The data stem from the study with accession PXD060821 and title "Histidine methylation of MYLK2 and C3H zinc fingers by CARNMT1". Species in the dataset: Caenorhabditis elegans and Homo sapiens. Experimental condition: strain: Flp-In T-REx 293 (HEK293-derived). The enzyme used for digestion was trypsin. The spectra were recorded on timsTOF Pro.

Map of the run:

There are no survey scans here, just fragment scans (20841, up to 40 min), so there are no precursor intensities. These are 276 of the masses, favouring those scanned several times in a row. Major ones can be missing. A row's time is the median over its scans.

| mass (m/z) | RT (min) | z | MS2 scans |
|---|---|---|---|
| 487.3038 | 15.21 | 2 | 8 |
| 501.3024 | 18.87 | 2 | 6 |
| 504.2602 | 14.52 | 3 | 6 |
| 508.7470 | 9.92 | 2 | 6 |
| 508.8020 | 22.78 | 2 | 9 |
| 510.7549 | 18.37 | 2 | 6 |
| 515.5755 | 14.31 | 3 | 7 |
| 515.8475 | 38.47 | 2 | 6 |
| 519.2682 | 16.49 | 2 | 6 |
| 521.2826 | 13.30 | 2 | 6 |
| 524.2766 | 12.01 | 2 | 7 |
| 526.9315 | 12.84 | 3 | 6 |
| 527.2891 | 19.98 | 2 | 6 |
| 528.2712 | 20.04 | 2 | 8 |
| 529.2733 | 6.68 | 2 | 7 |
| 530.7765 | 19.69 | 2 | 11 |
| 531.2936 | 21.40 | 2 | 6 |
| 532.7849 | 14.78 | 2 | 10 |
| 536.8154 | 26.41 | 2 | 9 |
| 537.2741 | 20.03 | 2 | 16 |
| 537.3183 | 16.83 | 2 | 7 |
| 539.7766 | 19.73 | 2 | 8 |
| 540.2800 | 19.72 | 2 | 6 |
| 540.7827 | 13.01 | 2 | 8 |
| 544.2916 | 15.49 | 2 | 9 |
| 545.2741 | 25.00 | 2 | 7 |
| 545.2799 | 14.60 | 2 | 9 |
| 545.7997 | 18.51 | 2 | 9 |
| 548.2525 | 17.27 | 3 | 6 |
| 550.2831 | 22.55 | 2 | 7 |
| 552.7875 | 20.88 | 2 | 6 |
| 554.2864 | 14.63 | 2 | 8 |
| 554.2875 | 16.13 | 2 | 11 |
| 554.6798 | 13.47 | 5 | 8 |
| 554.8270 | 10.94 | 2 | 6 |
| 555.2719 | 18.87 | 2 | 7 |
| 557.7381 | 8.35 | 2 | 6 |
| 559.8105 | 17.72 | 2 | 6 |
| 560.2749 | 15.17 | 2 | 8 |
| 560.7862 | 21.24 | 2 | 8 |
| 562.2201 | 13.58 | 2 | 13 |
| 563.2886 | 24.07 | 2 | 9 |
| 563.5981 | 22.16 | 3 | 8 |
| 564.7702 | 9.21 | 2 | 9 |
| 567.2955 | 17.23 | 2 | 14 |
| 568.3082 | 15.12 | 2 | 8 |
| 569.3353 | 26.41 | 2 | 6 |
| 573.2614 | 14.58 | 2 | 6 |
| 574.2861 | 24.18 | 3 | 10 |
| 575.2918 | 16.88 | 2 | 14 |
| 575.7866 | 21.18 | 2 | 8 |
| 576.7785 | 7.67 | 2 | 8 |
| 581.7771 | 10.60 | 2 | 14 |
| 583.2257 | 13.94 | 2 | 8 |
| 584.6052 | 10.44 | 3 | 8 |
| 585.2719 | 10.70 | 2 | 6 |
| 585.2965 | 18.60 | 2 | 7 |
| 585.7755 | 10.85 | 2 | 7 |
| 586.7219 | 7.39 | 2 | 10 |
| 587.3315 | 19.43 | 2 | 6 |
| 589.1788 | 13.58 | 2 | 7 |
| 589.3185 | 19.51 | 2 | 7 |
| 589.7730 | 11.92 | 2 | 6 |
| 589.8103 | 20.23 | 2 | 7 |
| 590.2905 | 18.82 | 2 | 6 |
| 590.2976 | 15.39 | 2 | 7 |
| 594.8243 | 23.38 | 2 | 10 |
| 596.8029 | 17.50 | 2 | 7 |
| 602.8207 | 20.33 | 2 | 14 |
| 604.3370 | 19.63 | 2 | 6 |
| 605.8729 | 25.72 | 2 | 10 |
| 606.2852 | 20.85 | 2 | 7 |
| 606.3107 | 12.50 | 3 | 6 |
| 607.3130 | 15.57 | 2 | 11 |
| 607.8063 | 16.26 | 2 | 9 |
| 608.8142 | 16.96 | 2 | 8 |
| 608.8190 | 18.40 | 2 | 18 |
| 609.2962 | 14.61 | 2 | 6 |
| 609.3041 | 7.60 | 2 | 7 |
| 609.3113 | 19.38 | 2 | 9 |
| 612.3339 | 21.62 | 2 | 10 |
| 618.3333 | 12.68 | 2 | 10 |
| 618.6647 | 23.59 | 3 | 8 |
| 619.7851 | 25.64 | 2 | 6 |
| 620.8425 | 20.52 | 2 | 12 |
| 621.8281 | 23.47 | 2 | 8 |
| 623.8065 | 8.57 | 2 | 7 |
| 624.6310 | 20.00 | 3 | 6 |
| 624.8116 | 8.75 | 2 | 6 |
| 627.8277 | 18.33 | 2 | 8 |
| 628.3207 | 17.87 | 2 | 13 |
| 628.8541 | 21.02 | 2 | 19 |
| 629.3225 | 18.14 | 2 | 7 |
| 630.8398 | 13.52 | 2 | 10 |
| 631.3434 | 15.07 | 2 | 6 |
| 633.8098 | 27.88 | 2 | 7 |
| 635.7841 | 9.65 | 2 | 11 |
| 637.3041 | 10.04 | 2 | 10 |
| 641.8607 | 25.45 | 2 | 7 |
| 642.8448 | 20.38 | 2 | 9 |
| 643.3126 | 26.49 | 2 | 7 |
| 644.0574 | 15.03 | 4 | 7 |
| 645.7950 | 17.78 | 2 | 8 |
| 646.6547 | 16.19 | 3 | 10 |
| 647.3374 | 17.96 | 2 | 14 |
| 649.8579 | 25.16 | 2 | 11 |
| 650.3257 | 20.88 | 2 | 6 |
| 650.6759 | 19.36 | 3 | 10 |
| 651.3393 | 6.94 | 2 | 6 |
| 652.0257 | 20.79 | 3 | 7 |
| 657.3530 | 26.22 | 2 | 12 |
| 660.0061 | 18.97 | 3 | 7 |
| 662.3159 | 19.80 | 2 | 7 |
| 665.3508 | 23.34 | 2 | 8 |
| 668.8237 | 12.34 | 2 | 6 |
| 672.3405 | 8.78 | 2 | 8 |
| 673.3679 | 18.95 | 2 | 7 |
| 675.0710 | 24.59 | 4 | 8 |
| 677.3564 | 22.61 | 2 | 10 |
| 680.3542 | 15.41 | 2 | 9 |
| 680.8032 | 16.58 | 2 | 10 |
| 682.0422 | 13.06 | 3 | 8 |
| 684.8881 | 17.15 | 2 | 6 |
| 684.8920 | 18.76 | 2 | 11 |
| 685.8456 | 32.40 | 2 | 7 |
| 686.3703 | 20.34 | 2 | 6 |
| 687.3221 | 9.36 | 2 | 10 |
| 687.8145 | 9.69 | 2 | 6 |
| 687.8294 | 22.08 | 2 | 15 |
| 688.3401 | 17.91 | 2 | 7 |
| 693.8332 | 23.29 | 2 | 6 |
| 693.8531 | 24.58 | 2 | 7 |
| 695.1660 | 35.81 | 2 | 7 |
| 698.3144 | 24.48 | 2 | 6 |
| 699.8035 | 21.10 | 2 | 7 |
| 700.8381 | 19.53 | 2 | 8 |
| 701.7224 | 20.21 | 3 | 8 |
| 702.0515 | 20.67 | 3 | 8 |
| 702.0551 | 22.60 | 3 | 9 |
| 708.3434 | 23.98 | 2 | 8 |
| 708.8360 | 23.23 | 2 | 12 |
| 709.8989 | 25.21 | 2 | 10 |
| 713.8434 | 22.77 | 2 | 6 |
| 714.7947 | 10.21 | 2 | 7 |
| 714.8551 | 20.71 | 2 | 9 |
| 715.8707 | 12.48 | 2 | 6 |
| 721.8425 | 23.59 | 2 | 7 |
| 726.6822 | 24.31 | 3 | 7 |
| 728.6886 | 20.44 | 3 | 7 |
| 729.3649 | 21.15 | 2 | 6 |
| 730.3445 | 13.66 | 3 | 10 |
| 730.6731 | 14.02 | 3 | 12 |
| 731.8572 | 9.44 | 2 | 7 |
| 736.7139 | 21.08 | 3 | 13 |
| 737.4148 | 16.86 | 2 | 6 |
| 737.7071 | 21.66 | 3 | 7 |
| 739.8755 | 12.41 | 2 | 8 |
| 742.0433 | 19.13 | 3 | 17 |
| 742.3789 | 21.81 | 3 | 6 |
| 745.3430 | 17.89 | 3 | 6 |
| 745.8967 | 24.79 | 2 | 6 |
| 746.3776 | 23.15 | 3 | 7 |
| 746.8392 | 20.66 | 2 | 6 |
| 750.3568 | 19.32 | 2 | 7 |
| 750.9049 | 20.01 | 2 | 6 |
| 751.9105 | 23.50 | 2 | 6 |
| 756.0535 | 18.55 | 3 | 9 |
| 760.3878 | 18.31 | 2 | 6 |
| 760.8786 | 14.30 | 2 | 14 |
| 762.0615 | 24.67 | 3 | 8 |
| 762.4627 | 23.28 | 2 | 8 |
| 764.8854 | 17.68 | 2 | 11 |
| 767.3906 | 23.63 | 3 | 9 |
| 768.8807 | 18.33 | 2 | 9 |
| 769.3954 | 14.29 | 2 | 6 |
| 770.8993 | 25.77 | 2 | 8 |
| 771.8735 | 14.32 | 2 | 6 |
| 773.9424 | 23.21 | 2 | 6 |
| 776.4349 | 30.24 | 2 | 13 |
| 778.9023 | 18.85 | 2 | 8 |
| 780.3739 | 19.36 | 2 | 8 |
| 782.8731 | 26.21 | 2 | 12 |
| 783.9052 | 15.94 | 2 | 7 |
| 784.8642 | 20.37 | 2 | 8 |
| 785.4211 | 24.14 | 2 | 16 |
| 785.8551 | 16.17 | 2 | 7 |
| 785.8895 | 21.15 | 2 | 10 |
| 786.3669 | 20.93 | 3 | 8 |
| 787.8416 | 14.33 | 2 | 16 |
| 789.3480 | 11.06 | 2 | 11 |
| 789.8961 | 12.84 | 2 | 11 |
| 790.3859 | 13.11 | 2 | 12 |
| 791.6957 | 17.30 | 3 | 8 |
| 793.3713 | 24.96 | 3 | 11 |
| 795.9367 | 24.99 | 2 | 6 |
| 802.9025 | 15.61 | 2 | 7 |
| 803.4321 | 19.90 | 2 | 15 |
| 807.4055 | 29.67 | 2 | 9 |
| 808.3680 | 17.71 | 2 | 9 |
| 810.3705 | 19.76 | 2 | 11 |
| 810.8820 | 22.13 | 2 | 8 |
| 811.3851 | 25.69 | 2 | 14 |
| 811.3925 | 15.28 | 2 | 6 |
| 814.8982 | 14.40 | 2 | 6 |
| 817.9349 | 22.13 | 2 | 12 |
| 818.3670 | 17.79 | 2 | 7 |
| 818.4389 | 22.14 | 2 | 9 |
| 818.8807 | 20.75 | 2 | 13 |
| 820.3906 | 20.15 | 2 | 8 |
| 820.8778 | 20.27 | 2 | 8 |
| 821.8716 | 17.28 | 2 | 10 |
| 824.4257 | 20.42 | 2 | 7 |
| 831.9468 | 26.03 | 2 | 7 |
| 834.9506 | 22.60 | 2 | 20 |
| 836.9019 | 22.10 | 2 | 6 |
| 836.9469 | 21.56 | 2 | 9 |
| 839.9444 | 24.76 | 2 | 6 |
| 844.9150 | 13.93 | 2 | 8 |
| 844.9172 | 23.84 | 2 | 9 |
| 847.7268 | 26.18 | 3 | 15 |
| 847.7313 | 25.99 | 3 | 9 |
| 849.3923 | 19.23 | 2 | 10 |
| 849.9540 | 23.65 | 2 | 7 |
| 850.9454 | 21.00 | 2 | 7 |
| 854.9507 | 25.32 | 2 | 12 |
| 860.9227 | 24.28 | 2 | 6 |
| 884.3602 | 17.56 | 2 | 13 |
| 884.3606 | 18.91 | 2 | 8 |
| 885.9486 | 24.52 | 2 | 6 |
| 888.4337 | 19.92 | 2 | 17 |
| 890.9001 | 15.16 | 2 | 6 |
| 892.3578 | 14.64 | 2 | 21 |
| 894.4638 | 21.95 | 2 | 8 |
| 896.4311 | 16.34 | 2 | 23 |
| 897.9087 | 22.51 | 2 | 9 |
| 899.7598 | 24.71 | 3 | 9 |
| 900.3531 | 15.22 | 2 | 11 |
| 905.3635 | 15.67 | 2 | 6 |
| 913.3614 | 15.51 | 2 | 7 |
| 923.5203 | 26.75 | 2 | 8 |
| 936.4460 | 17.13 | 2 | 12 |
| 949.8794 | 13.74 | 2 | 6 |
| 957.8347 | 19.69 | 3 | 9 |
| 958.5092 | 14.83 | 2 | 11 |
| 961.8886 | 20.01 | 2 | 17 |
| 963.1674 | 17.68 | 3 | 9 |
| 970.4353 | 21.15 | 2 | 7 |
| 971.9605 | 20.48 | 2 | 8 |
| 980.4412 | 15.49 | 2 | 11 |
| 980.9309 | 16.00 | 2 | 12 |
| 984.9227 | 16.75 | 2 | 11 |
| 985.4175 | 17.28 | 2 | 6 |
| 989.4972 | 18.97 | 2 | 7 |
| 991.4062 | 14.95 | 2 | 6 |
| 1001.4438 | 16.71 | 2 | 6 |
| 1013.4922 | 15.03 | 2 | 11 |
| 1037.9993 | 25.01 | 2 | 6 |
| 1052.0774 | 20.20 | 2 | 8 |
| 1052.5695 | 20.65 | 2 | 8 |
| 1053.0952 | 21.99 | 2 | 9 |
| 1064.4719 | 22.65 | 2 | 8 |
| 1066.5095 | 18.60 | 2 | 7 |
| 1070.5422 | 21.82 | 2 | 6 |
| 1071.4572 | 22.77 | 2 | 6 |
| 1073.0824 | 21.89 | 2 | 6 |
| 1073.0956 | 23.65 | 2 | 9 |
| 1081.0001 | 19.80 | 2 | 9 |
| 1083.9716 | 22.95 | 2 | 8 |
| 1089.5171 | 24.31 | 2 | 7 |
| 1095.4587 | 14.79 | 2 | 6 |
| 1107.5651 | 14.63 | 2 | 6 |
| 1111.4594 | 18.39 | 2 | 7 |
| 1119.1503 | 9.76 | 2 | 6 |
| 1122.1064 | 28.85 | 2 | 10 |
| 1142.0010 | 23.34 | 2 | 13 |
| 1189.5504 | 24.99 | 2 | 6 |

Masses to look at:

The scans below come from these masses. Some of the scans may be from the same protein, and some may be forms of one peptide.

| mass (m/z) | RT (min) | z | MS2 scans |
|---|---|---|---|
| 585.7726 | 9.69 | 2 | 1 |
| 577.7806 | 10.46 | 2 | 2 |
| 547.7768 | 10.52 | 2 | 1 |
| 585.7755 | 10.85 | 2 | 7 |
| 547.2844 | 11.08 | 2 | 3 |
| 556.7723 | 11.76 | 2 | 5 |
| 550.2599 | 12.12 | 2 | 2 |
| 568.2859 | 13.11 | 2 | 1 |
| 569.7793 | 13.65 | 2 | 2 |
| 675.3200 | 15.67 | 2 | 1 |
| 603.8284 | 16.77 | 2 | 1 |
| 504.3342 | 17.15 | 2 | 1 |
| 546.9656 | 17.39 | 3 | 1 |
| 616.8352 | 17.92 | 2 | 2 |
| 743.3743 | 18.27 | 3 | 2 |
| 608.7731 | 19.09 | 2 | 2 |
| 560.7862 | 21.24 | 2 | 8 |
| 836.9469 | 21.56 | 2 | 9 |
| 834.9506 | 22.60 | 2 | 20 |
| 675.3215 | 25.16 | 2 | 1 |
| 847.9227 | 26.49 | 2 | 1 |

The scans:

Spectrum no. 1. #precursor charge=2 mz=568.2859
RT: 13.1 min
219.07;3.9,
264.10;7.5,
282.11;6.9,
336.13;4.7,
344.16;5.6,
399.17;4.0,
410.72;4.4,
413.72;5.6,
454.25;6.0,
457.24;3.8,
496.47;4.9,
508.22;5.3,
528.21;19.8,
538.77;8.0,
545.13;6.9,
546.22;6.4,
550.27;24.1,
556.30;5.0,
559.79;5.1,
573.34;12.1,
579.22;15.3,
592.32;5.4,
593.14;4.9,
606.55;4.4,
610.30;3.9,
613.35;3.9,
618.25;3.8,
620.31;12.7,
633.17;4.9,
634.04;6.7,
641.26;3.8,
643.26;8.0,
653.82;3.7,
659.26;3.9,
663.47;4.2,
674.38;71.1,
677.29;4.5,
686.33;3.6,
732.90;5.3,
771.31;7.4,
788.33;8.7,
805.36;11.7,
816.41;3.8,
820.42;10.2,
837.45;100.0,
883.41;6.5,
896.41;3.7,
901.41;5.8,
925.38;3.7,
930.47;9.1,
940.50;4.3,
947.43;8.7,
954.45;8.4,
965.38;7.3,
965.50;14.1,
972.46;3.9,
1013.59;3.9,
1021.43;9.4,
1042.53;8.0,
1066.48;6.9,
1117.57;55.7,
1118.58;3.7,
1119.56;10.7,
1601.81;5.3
Putative peptide: [Acetyl]-QQYTNQLAK
Assignment confidence: 80%
Close rivals: n/a
Protein: Syntaxin-7 (STX7, O15400, Homo sapiens), if the peptide is right
Ions assigned: 282.11 b2-NH3, 344.16 int TNQ, 410.72 y7-NH3++, 457.24 int TNQL, 546.22 b4-NH3, 556.30 y5-NH3, 559.79 p-NH3++, 573.34 y5, 674.38 y6, 677.29 b5, 788.33 b6-NH3, 805.36 b6, 820.42 y7-NH3, 837.45 y7, 901.41 b7-NH3, 965.50 y8, 972.46 b8-NH3

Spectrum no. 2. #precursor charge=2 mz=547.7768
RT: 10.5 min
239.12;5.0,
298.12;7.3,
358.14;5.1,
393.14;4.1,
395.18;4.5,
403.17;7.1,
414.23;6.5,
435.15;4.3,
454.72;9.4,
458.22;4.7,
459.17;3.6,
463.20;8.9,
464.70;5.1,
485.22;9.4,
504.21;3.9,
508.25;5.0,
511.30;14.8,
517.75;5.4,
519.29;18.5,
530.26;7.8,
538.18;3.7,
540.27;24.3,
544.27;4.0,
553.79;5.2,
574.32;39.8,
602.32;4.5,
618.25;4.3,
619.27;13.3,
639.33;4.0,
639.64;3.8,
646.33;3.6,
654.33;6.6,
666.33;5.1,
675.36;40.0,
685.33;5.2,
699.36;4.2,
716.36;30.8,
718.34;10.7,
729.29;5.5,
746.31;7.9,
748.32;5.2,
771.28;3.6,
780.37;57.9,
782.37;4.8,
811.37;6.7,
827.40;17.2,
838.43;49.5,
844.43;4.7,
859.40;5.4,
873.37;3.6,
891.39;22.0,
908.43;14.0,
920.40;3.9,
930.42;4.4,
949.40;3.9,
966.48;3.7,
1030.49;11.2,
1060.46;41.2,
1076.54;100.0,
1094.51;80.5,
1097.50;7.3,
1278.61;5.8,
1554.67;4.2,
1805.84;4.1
Putative peptide: QQYTN[Deamidated]QLAK
Assignment confidence: 60%
Close rivals: QQYTNQ[Deamidated]LAK (40%)
Protein: Syntaxin-7 (STX7, O15400, Homo sapiens)
Ions assigned, taking the likeliest candidate: 403.17 b3-NH3, 504.21 b4-NH3, 574.32 y5, 618.25 b5-H2O, 675.36 y6, 746.31 b6-H2O, 838.43 y7, 859.40 b7-H2O, 930.42 b8-H2O, 966.48 y8

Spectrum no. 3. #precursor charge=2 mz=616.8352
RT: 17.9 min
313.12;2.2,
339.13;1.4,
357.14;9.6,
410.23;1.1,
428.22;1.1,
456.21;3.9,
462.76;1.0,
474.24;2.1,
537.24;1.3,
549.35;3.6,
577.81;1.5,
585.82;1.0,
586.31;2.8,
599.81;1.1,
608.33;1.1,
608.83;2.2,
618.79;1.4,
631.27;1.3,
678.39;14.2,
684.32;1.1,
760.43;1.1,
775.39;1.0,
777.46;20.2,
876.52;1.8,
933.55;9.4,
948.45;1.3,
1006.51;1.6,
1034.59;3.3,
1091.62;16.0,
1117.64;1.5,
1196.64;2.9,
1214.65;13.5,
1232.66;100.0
Putative peptide: [Delta:H(2)C(2)]-DGTGVVEFVRK
Assignment confidence: 85%
Close rivals: n/a
Protein: Serine/arginine-rich splicing factor 1 (SRSF1, Q07955, Homo sapiens)
Ions assigned: 339.13 b4-H2O, 357.14 b4, 456.21 b5, 549.35 y4, 678.39 y5, 684.32 b7, 760.43 y6-NH3, 777.46 y6, 933.55 y8, 1034.59 y9, 1091.62 y10, 1232.66 p

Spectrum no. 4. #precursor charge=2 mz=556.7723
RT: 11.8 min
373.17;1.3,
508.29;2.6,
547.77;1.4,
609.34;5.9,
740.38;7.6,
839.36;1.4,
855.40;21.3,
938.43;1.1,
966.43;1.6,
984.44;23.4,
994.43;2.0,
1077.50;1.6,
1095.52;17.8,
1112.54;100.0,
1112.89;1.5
Putative peptide: KEDMTYAVR
Assignment confidence: 99%
Close rivals: n/a
Protein: Serine/arginine-rich splicing factor 1 (SRSF1, Q07955, Homo sapiens)
Ions assigned: 373.17 b3, 508.29 y4, 547.77 p-H2O++, 609.34 y5, 740.38 y6, 839.36 b7, 855.40 y7, 938.43 b8, 966.43 y8-H2O, 984.44 y8, 1112.54 p

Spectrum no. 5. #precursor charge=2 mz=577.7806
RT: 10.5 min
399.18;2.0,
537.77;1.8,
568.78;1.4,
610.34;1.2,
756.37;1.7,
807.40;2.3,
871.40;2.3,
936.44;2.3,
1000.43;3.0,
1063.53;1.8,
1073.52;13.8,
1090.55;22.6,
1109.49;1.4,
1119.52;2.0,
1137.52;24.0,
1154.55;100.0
Putative peptide: [Delta:H(2)C(2)]-KEDM[Oxidation]TYAVR
Assignment confidence: 25%
Close rivals: n/a
Protein: Serine/arginine-rich splicing factor 1 (SRSF1, Q07955, Homo sapiens), if the peptide is right
Ions assigned: 399.18 b3, 568.78 p-H2O++, 756.37 y6, 807.40 y7-CH4SO, 871.40 y7, 936.44 y8-CH4SO, 1000.43 y8, 1154.55 p

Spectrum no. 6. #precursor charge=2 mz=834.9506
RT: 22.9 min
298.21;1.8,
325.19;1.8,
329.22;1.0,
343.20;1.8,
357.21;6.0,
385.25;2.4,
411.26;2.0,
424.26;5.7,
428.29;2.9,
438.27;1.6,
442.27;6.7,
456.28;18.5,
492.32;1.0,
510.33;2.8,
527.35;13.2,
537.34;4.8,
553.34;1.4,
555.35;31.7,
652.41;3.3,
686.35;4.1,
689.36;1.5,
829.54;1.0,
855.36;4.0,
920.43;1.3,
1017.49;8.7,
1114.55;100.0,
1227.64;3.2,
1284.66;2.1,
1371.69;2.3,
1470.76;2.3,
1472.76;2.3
Putative peptide: VVVSGLPPSGSWQDLK
Assignment confidence: 99%
Close rivals: n/a
Protein: Serine/arginine-rich splicing factor 1 (SRSF1, Q07955, Homo sapiens)
Ions assigned: 298.21 b3, 343.20 int VVSG, 357.21 y3-H2O, 385.25 b4, 424.26 b5-H2O, 442.27 b5, 527.35 a6, 537.34 b6-H2O, 555.35 b6, 652.41 b7, 686.35 y13++, 689.36 y5, 920.43 y8, 1017.49 y9, 1114.55 y10, 1227.64 y11, 1284.66 y12, 1371.69 y13, 1470.76 y14

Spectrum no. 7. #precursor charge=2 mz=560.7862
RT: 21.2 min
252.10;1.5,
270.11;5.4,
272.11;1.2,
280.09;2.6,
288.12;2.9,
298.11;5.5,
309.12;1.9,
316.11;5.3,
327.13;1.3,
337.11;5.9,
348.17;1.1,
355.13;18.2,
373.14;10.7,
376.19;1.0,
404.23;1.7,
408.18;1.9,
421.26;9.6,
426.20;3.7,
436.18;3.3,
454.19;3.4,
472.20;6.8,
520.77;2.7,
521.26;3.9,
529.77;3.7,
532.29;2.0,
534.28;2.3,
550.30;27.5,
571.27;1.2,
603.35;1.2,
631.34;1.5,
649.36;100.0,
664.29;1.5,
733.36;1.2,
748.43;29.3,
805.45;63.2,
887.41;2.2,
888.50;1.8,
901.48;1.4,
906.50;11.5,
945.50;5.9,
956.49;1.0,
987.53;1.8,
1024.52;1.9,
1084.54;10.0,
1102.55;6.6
Putative peptide: [Acetyl]-DGTGVVEFVR
Assignment confidence: 85%
Close rivals: n/a
Protein: Serine/arginine-rich splicing factor 1 (SRSF1, Q07955, Homo sapiens)
Ions assigned: 288.12 a3, 298.11 b3-H2O, 316.11 b3, 355.13 b4-H2O, 373.14 b4, 376.19 int VEF, 404.23 y3-NH3, 421.26 y3, 454.19 b5-H2O, 472.20 b5, 532.29 y4-H2O, 550.30 y4, 571.27 b6, 649.36 y5, 748.43 y6, 805.45 y7, 888.50 y8-H2O, 906.50 y8

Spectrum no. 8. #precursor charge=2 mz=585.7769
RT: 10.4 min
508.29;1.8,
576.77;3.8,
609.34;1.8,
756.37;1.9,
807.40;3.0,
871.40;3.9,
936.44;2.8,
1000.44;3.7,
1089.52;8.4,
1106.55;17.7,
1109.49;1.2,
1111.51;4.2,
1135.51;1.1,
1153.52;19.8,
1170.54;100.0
Putative peptide: [Acetyl]-KEDM[Oxidation]TYAVR
Assignment confidence: 40%
Close rivals: n/a
Protein: Serine/arginine-rich splicing factor 1 (SRSF1, Q07955, Homo sapiens), if the peptide is right
Ions assigned: 508.29 y4, 576.77 p-H2O++, 609.34 y5, 756.37 y6, 807.40 y7-CH4SO, 871.40 y7, 936.44 y8-CH4SO, 1000.44 y8, 1170.54 p

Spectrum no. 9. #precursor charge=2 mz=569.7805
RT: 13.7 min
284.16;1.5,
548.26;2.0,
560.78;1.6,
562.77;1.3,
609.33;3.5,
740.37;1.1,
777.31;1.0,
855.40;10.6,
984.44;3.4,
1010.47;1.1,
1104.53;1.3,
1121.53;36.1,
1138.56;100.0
Putative peptide: none found

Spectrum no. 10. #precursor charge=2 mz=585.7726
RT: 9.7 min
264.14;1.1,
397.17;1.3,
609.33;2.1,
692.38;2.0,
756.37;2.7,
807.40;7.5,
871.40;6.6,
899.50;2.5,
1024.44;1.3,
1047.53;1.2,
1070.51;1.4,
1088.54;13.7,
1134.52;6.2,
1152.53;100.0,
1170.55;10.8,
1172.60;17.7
Putative peptide: unassigned

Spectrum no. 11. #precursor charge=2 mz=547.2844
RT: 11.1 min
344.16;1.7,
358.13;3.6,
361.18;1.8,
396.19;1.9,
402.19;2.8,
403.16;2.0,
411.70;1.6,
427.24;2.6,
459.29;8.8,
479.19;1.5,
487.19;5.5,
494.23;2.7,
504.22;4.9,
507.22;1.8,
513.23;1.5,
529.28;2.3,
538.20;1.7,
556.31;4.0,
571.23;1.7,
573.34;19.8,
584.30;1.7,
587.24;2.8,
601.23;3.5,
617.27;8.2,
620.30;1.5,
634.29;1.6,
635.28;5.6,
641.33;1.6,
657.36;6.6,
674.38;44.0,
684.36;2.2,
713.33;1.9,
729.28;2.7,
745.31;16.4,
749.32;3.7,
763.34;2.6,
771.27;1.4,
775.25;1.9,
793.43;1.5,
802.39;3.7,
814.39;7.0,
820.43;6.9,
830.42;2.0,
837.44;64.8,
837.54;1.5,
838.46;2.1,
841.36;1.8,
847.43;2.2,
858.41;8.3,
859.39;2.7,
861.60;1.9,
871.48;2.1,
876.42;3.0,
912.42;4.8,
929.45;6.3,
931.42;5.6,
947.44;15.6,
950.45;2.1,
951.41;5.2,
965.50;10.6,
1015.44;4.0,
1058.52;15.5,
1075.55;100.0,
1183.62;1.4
Putative peptide: QQYTNQLAK
Assignment confidence: 99%
Close rivals: n/a
Protein: Syntaxin-7 (STX7, O15400, Homo sapiens)
Ions assigned: 403.16 b3-NH3, 459.29 y4, 504.22 b4-NH3, 507.22 int QYTN, 556.31 y5-NH3, 573.34 y5, 617.27 b5-H2O, 635.28 b5, 657.36 y6-NH3, 674.38 y6, 763.34 b6, 820.43 y7-NH3, 837.44 y7, 858.41 b7-H2O, 859.39 b7-NH3, 876.42 b7, 929.45 b8-H2O, 947.44 b8, 965.50 y8

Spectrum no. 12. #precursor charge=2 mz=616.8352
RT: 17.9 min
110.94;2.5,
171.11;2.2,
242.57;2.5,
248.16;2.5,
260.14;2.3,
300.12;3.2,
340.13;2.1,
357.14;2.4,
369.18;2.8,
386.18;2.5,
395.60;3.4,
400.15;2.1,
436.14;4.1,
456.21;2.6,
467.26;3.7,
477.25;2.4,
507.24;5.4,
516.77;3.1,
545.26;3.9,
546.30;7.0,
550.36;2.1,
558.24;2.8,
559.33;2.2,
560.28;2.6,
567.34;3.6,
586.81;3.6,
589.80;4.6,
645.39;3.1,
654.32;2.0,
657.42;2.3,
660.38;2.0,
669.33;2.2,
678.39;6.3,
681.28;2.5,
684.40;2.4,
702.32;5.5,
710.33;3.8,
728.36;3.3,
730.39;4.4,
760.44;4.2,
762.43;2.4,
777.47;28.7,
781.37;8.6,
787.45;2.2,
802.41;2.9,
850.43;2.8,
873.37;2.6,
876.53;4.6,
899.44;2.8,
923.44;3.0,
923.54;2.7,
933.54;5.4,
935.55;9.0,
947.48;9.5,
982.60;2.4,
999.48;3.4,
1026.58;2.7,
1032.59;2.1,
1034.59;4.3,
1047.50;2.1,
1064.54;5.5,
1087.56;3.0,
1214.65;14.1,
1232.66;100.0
Same precursor as scan 3 and at about the same time. Recurring here: scan 3's b4, b5, y5, y6, y8 and y9.
Putative peptide: [Delta:H(2)C(2)]-DGTGVVEFVRK
Assignment confidence: 85%
Close rivals: n/a
Protein: Serine/arginine-rich splicing factor 1 (SRSF1, Q07955, Homo sapiens)
Ions assigned: 300.12 b3, 357.14 b4, 456.21 b5, 546.30 y10++, 660.38 y5-H2O, 678.39 y5, 760.44 y6-NH3, 777.47 y6, 876.53 y7, 933.54 y8, 1034.59 y9, 1232.66 p

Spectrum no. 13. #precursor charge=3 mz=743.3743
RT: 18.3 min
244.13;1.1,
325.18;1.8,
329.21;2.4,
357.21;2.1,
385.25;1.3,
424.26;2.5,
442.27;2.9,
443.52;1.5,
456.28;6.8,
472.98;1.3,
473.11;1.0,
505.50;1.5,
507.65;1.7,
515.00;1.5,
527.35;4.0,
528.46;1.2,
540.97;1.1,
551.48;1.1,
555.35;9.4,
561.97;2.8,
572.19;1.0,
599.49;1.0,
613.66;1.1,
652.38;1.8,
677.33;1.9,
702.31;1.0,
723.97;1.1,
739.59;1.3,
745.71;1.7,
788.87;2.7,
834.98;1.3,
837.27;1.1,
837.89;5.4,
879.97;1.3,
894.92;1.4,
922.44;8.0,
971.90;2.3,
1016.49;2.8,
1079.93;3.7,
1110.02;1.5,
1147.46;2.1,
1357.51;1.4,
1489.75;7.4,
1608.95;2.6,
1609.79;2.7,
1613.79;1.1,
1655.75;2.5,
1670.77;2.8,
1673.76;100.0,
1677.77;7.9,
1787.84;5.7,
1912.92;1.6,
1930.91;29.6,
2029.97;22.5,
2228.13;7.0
Putative peptide: VVVSGLPPSGSW[Trp->Kynurenin]QDLKDHM[Oxidation]R
Assignment confidence: 30%
Close rivals: n/a
Protein: Serine/arginine-rich splicing factor 1 (SRSF1, Q07955, Homo sapiens), if the peptide is right
Ions assigned: 244.13 int KD, 357.21 int DLK, 385.25 b4, 424.26 b5-H2O, 442.27 b5, 527.35 a6, 555.35 b6, 677.33 y18+++, 788.87 y13++, 922.44 y16++, 1655.75 y14-H2O, 1673.76 y14, 1912.92 y17-H2O, 1930.91 y17, 2029.97 y18, 2228.13 p

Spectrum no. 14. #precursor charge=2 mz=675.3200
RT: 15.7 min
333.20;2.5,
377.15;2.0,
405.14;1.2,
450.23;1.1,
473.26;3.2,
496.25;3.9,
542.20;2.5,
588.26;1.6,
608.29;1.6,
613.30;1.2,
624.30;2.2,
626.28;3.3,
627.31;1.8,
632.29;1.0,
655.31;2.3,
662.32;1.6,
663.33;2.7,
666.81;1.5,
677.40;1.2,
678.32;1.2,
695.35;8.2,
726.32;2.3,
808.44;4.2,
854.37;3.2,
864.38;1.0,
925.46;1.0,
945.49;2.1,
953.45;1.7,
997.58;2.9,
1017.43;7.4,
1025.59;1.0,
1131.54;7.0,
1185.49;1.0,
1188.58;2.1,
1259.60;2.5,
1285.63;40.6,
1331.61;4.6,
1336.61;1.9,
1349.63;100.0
Putative peptide: AM[Oxidation]GEHLAQYWK
Assignment confidence: 99%
Close rivals: n/a
Protein: ATPase MORC2 (MORC2, Q9Y6X9, Homo sapiens)
Ions assigned: 377.15 a4, 405.14 b4, 473.26 y7++, 496.25 y3, 542.20 b5, 624.30 y4, 662.32 b7-CH4SO, 666.81 p-NH3++, 678.32 y5-NH3, 695.35 y5, 726.32 b7, 808.44 y6, 854.37 b8, 945.49 y7, 953.45 b9-CH4SO, 1017.43 b9, 1131.54 y9, 1185.49 b10-H2O, 1349.63 p

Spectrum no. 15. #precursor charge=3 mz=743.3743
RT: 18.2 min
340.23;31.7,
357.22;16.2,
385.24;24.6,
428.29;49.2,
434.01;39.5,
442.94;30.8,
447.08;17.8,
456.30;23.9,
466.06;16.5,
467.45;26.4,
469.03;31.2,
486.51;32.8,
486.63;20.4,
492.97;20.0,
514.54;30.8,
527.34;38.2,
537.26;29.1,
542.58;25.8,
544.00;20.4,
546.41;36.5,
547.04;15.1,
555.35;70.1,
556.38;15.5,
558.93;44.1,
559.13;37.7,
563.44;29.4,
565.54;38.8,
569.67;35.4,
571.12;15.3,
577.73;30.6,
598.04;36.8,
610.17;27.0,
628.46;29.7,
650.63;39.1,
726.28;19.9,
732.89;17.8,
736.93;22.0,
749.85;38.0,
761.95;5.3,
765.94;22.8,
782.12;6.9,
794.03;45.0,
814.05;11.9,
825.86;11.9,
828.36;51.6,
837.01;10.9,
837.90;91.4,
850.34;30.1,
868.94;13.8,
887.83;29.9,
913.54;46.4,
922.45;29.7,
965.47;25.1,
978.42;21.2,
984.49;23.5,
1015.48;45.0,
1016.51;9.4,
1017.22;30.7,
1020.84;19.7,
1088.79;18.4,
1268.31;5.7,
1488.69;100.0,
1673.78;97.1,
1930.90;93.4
Putative peptide: no reliable match

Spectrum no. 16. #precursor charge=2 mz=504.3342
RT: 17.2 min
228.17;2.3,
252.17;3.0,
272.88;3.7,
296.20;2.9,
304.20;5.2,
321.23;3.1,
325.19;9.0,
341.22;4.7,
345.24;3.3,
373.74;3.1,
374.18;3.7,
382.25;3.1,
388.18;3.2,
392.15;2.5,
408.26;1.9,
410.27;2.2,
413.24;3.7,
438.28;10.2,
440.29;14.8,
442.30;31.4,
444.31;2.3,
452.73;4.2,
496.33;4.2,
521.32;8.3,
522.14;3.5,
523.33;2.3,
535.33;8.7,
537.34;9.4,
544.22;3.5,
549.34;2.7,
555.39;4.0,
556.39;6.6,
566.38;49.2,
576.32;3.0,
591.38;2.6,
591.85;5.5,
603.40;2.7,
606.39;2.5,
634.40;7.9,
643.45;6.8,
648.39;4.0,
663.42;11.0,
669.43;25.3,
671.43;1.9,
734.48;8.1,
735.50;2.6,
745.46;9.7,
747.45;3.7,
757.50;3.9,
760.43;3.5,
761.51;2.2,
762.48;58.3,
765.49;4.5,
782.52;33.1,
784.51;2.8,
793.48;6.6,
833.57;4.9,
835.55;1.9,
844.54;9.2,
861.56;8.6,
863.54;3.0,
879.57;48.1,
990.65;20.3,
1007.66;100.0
Putative peptide: KPINLPVVK
Assignment confidence: 99%
Close rivals: n/a
Protein: U11/U12 small nuclear ribonucleoprotein 35 kDa protein (SNRNP35, Q16560, Homo sapiens)
Ions assigned: 321.23 b3-H2O, 325.19 int PIN, 341.22 int INL, 345.24 y3, 440.29 y8++, 442.30 y4, 549.34 b5-NH3, 555.39 y5, 566.38 b5, 634.40 int PINLPV, 663.42 b6, 669.43 y6, 745.46 b7-NH3, 762.48 b7, 765.49 y7-NH3, 782.52 y7, 844.54 b8-NH3, 861.56 b8, 879.57 y8, 1007.66 p

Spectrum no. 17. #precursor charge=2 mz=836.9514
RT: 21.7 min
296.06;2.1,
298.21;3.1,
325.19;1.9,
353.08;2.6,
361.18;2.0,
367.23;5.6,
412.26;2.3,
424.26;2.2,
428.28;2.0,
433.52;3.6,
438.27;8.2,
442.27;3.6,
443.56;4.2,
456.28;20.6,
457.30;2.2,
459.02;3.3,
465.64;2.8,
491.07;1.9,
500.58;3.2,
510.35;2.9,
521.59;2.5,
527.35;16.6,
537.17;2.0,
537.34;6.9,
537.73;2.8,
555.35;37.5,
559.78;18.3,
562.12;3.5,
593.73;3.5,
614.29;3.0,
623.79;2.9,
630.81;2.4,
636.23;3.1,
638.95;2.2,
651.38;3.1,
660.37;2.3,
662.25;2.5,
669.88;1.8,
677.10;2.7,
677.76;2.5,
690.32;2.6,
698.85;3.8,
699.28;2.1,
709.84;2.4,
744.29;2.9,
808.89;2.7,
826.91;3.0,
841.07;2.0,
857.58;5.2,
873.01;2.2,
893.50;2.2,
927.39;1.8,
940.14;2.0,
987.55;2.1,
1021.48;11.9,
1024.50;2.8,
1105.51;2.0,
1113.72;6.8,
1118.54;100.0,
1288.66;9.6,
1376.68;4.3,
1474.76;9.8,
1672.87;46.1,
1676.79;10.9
Putative peptide: VVVSGLPPSGSW[Trp->Kynurenin]QDLK
Assignment confidence: 35%
Close rivals: n/a
Protein: Serine/arginine-rich splicing factor 1 (SRSF1, Q07955, Homo sapiens), if the peptide is right
Ions assigned: 298.21 b3, 367.23 b4-H2O, 424.26 b5-H2O, 442.27 b5, 537.34 b6-H2O, 555.35 b6, 559.78 y10++, 893.50 b10, 1021.48 y9, 1118.54 y10, 1288.66 y12, 1474.76 y14

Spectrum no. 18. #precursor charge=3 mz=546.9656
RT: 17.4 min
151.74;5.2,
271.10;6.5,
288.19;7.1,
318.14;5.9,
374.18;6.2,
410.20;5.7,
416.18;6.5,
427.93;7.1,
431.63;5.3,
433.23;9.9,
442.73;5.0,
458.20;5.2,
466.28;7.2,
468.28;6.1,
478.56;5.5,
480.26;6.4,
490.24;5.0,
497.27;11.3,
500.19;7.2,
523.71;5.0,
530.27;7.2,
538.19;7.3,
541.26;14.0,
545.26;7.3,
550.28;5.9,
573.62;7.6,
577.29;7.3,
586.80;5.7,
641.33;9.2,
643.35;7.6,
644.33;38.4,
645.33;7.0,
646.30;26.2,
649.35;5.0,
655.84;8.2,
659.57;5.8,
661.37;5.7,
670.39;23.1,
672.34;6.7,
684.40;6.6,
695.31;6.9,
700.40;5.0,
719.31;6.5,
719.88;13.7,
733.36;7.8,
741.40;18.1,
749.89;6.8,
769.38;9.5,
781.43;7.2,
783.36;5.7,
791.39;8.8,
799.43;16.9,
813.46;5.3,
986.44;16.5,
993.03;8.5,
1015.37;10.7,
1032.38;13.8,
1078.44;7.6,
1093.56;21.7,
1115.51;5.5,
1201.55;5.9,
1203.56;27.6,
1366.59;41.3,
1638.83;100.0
Putative peptide: SLKEGEPVEFTFKK
Assignment confidence: 90%
Close rivals: n/a
Protein: Protein lin-28 homolog B (LIN28B, Q6ZN17, Homo sapiens)
Ions assigned: 480.26 y12+++, 497.27 b5-H2O, 644.33 b6, 655.84 y11++, 670.39 y5, 719.88 y12++, 781.43 y6-H2O, 799.43 y6

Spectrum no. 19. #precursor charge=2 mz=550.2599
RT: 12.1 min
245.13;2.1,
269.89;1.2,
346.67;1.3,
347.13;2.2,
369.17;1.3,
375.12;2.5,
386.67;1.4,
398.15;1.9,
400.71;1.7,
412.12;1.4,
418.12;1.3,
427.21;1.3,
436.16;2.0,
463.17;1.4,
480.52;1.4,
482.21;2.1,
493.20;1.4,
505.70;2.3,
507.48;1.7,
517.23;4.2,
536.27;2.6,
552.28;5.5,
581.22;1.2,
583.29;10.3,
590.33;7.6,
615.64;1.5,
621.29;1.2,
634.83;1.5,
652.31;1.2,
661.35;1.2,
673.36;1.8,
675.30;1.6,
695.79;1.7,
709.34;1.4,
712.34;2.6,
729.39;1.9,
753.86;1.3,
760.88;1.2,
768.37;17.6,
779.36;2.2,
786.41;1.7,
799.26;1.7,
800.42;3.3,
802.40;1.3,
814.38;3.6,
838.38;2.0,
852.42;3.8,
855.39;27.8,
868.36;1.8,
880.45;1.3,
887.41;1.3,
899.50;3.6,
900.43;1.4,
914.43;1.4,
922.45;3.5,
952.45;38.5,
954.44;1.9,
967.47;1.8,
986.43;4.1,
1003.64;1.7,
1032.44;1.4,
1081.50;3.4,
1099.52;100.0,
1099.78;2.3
Putative peptide: FPSGQYASSR
Assignment confidence: 99%
Close rivals: n/a
Protein: Homeobox protein Hox-B9 (HOXB9, P17482, Homo sapiens)
Ions assigned: 245.13 b2, 583.29 y5, 768.37 y7, 838.38 b8, 855.39 y8, 952.45 y9, 1099.52 p

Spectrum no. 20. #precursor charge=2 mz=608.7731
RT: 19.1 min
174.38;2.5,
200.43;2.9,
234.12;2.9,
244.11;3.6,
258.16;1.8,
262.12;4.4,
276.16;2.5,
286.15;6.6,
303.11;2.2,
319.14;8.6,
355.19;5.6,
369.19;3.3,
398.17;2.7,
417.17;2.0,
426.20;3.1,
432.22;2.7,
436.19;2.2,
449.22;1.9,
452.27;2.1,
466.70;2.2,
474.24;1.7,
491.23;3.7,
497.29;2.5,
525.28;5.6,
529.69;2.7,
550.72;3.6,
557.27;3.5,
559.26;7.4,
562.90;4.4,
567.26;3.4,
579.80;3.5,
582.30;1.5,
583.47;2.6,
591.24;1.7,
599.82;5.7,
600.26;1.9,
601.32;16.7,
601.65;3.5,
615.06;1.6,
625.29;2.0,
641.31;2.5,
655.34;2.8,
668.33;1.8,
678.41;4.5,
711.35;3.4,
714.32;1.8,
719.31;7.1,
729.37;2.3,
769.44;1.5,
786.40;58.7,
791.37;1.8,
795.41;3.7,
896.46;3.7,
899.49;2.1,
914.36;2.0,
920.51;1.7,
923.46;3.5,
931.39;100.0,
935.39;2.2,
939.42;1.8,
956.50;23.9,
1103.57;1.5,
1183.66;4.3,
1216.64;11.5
Putative peptide: VWPDNDWER
Assignment confidence: 60%
Close rivals: n/a
Protein: U11/U12 small nuclear ribonucleoprotein 35 kDa protein (SNRNP35, Q16560, Homo sapiens), if the peptide is right
Ions assigned: 258.16 a2, 286.15 b2, 550.72 y8-NH3++, 600.26 p-NH3++, 719.31 y5, 914.36 y7-NH3, 931.39 y7

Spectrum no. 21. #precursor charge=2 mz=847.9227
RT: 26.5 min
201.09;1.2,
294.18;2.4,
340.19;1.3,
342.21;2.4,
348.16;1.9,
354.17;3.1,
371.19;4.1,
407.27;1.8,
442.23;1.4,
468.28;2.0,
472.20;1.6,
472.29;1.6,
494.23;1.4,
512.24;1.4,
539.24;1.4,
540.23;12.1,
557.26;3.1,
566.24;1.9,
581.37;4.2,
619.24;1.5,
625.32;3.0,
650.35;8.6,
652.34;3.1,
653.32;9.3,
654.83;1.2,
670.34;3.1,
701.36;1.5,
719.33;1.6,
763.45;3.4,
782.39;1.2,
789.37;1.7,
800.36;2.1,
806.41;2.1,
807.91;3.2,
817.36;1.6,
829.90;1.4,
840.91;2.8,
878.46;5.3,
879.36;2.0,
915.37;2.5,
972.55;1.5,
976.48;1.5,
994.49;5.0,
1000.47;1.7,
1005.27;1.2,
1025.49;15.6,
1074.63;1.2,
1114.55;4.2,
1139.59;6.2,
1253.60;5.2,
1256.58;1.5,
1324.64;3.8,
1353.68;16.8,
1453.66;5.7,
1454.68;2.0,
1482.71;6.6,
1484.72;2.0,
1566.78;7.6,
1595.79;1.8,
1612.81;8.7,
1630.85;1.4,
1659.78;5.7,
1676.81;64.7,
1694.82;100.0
Putative peptide: QLEADIM[Oxidation]DINEIFK
Assignment confidence: 99%
Close rivals: n/a
Protein: Syntaxin-7 (STX7, O15400, Homo sapiens)
Ions assigned: 294.18 y2, 354.17 b3-NH3, 371.19 b3, 407.27 y3, 442.23 b4, 472.20 int DINE, 539.24 b5-H2O, 540.23 b5-NH3, 557.26 b5, 650.35 y5, 652.34 b6-H2O, 653.32 b6-NH3, 670.34 b6, 800.36 b7-NH3, 878.46 y7, 915.37 b8-NH3, 1025.49 y8, 1253.60 y10, 1324.64 y11, 1453.66 y12, 1484.72 b13-CH4SO, 1566.78 y13, 1694.82 p

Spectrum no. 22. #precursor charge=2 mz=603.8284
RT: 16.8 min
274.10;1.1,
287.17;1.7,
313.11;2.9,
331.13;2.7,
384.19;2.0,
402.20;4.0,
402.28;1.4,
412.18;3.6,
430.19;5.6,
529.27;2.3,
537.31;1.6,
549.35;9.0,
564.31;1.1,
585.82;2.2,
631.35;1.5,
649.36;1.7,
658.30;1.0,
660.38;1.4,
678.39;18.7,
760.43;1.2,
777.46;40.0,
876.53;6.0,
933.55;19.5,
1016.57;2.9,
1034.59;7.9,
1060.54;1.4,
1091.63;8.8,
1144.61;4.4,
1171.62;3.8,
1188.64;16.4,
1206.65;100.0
Relative to scan 3, this peptide measures about 26.01 Da lighter. The peaks in common include that scan's y4, y5, y6, y8, y9 and y10. Shifted by that mass: that scan's b4 to 331.13, b5 to 430.19, b7 to 658.30.
Putative peptide: DGTGVVEFVRK
Assignment confidence: 99%
Close rivals: n/a
Protein: Serine/arginine-rich splicing factor 1 (SRSF1, Q07955, Homo sapiens)
Ions assigned: 274.10 b3, 313.11 b4-H2O, 331.13 b4, 402.20 a5, 402.28 y3, 412.18 b5-H2O, 430.19 b5, 537.31 y10-H2O++, 549.35 y4, 658.30 b7, 660.38 y5-H2O, 678.39 y5, 760.43 y6-NH3, 777.46 y6, 876.53 y7, 933.55 y8, 1016.57 y9-H2O, 1034.59 y9, 1060.54 b10, 1091.63 y10, 1206.65 p

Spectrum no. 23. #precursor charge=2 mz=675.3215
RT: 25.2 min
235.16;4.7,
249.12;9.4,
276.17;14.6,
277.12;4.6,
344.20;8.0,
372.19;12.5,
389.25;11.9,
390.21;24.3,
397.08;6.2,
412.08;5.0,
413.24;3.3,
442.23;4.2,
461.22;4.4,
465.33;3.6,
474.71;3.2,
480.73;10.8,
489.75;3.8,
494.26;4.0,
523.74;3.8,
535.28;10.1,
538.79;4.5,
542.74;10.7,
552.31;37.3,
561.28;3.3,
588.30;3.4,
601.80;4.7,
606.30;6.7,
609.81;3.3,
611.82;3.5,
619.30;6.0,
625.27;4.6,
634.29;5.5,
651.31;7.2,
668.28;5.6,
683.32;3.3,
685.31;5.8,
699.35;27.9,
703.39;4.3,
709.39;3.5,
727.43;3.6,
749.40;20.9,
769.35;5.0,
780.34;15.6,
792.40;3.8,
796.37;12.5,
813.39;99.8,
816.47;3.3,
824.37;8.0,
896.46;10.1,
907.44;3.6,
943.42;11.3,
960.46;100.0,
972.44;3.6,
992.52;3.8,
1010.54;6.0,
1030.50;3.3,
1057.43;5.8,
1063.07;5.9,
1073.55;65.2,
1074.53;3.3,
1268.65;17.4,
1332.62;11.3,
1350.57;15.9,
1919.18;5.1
Putative peptide: EFLFNM[Oxidation]YLTR
Assignment confidence: 90%
Close rivals: n/a
Protein: Homeobox protein Hox-B9 (HOXB9, P17482, Homo sapiens) (or a close relative)
Ions assigned: 249.12 a2, 276.17 y2, 277.12 b2, 372.19 b3-H2O, 389.25 y3, 480.73 y7++, 535.28 y4-NH3, 552.31 y4, 601.80 y9-H2O++, 634.29 b5-NH3, 651.31 b5, 699.35 y5, 749.40 y6-CH4SO, 780.34 b6-H2O, 796.37 y6-NH3, 813.39 y6, 896.46 y7-CH4SO, 943.42 b7-H2O, 960.46 y7, 1073.55 y8

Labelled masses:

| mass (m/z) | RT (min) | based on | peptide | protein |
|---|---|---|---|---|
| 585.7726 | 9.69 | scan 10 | not assigned | - |
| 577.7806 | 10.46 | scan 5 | [Delta:H(2)C(2)]-KEDM[Oxidation]TYAVR (only a guess) | SRSF1, if the peptide is right |
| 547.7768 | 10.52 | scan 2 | QQYTN[Deamidated]QLAK (site uncertain) | STX7 |
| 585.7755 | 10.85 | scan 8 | [Acetyl]-KEDM[Oxidation]TYAVR (only a guess) | SRSF1, if the peptide is right |
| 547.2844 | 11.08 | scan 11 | QQYTNQLAK | STX7 |
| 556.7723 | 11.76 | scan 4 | KEDMTYAVR | SRSF1 |
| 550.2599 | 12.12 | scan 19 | FPSGQYASSR | HOXB9 |
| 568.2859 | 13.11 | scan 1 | [Acetyl]-QQYTNQLAK (uncertain) | STX7, if the peptide is right |
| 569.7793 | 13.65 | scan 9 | not assigned | - |
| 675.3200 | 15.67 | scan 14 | AM[Oxidation]GEHLAQYWK | MORC2 |
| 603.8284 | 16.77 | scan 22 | DGTGVVEFVRK | SRSF1 |
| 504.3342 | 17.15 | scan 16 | KPINLPVVK | SNRNP35 |
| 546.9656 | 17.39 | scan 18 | SLKEGEPVEFTFKK | LIN28B |
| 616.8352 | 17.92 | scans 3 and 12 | [Delta:H(2)C(2)]-DGTGVVEFVRK | SRSF1 |
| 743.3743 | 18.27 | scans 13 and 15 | VVVSGLPPSGSW[Trp->Kynurenin]QDLKDHM[Oxidation]R (only a guess) | SRSF1, if the peptide is right |
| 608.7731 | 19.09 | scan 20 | VWPDNDWER (uncertain) | SNRNP35, if the peptide is right |
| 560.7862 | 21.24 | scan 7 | [Acetyl]-DGTGVVEFVR | SRSF1 |
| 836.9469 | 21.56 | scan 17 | VVVSGLPPSGSW[Trp->Kynurenin]QDLK (only a guess) | SRSF1, if the peptide is right |
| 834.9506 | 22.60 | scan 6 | VVVSGLPPSGSWQDLK | SRSF1 |
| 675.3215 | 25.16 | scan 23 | EFLFNM[Oxidation]YLTR | HOXB9 (or a close relative) |
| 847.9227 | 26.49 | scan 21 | QLEADIM[Oxidation]DINEIFK | STX7 |

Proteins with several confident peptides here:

- Scans 2, 11 and 21: 2 peptides of Syntaxin-7 (STX7, O15400, Homo sapiens). These scans cover residues 56-64 and 177-190 of its 261 residues. Scan 1 may belong here too.
- Scans 3, 4, 6, 7, 12 and 22: 4 peptides of Serine/arginine-rich splicing factor 1 (SRSF1, Q07955, Homo sapiens). These scans cover residues 123-138 and 155-173 of its 248 residues. Scans 5, 8, 13 and 17 may belong here too.
- Scans 19 and 23: 2 peptides of Homeobox protein Hox-B9 (HOXB9, P17482, Homo sapiens). These scans cover residues 28-37 and 203-212 of its 250 residues. 1 of the peptides could also come from a close relative.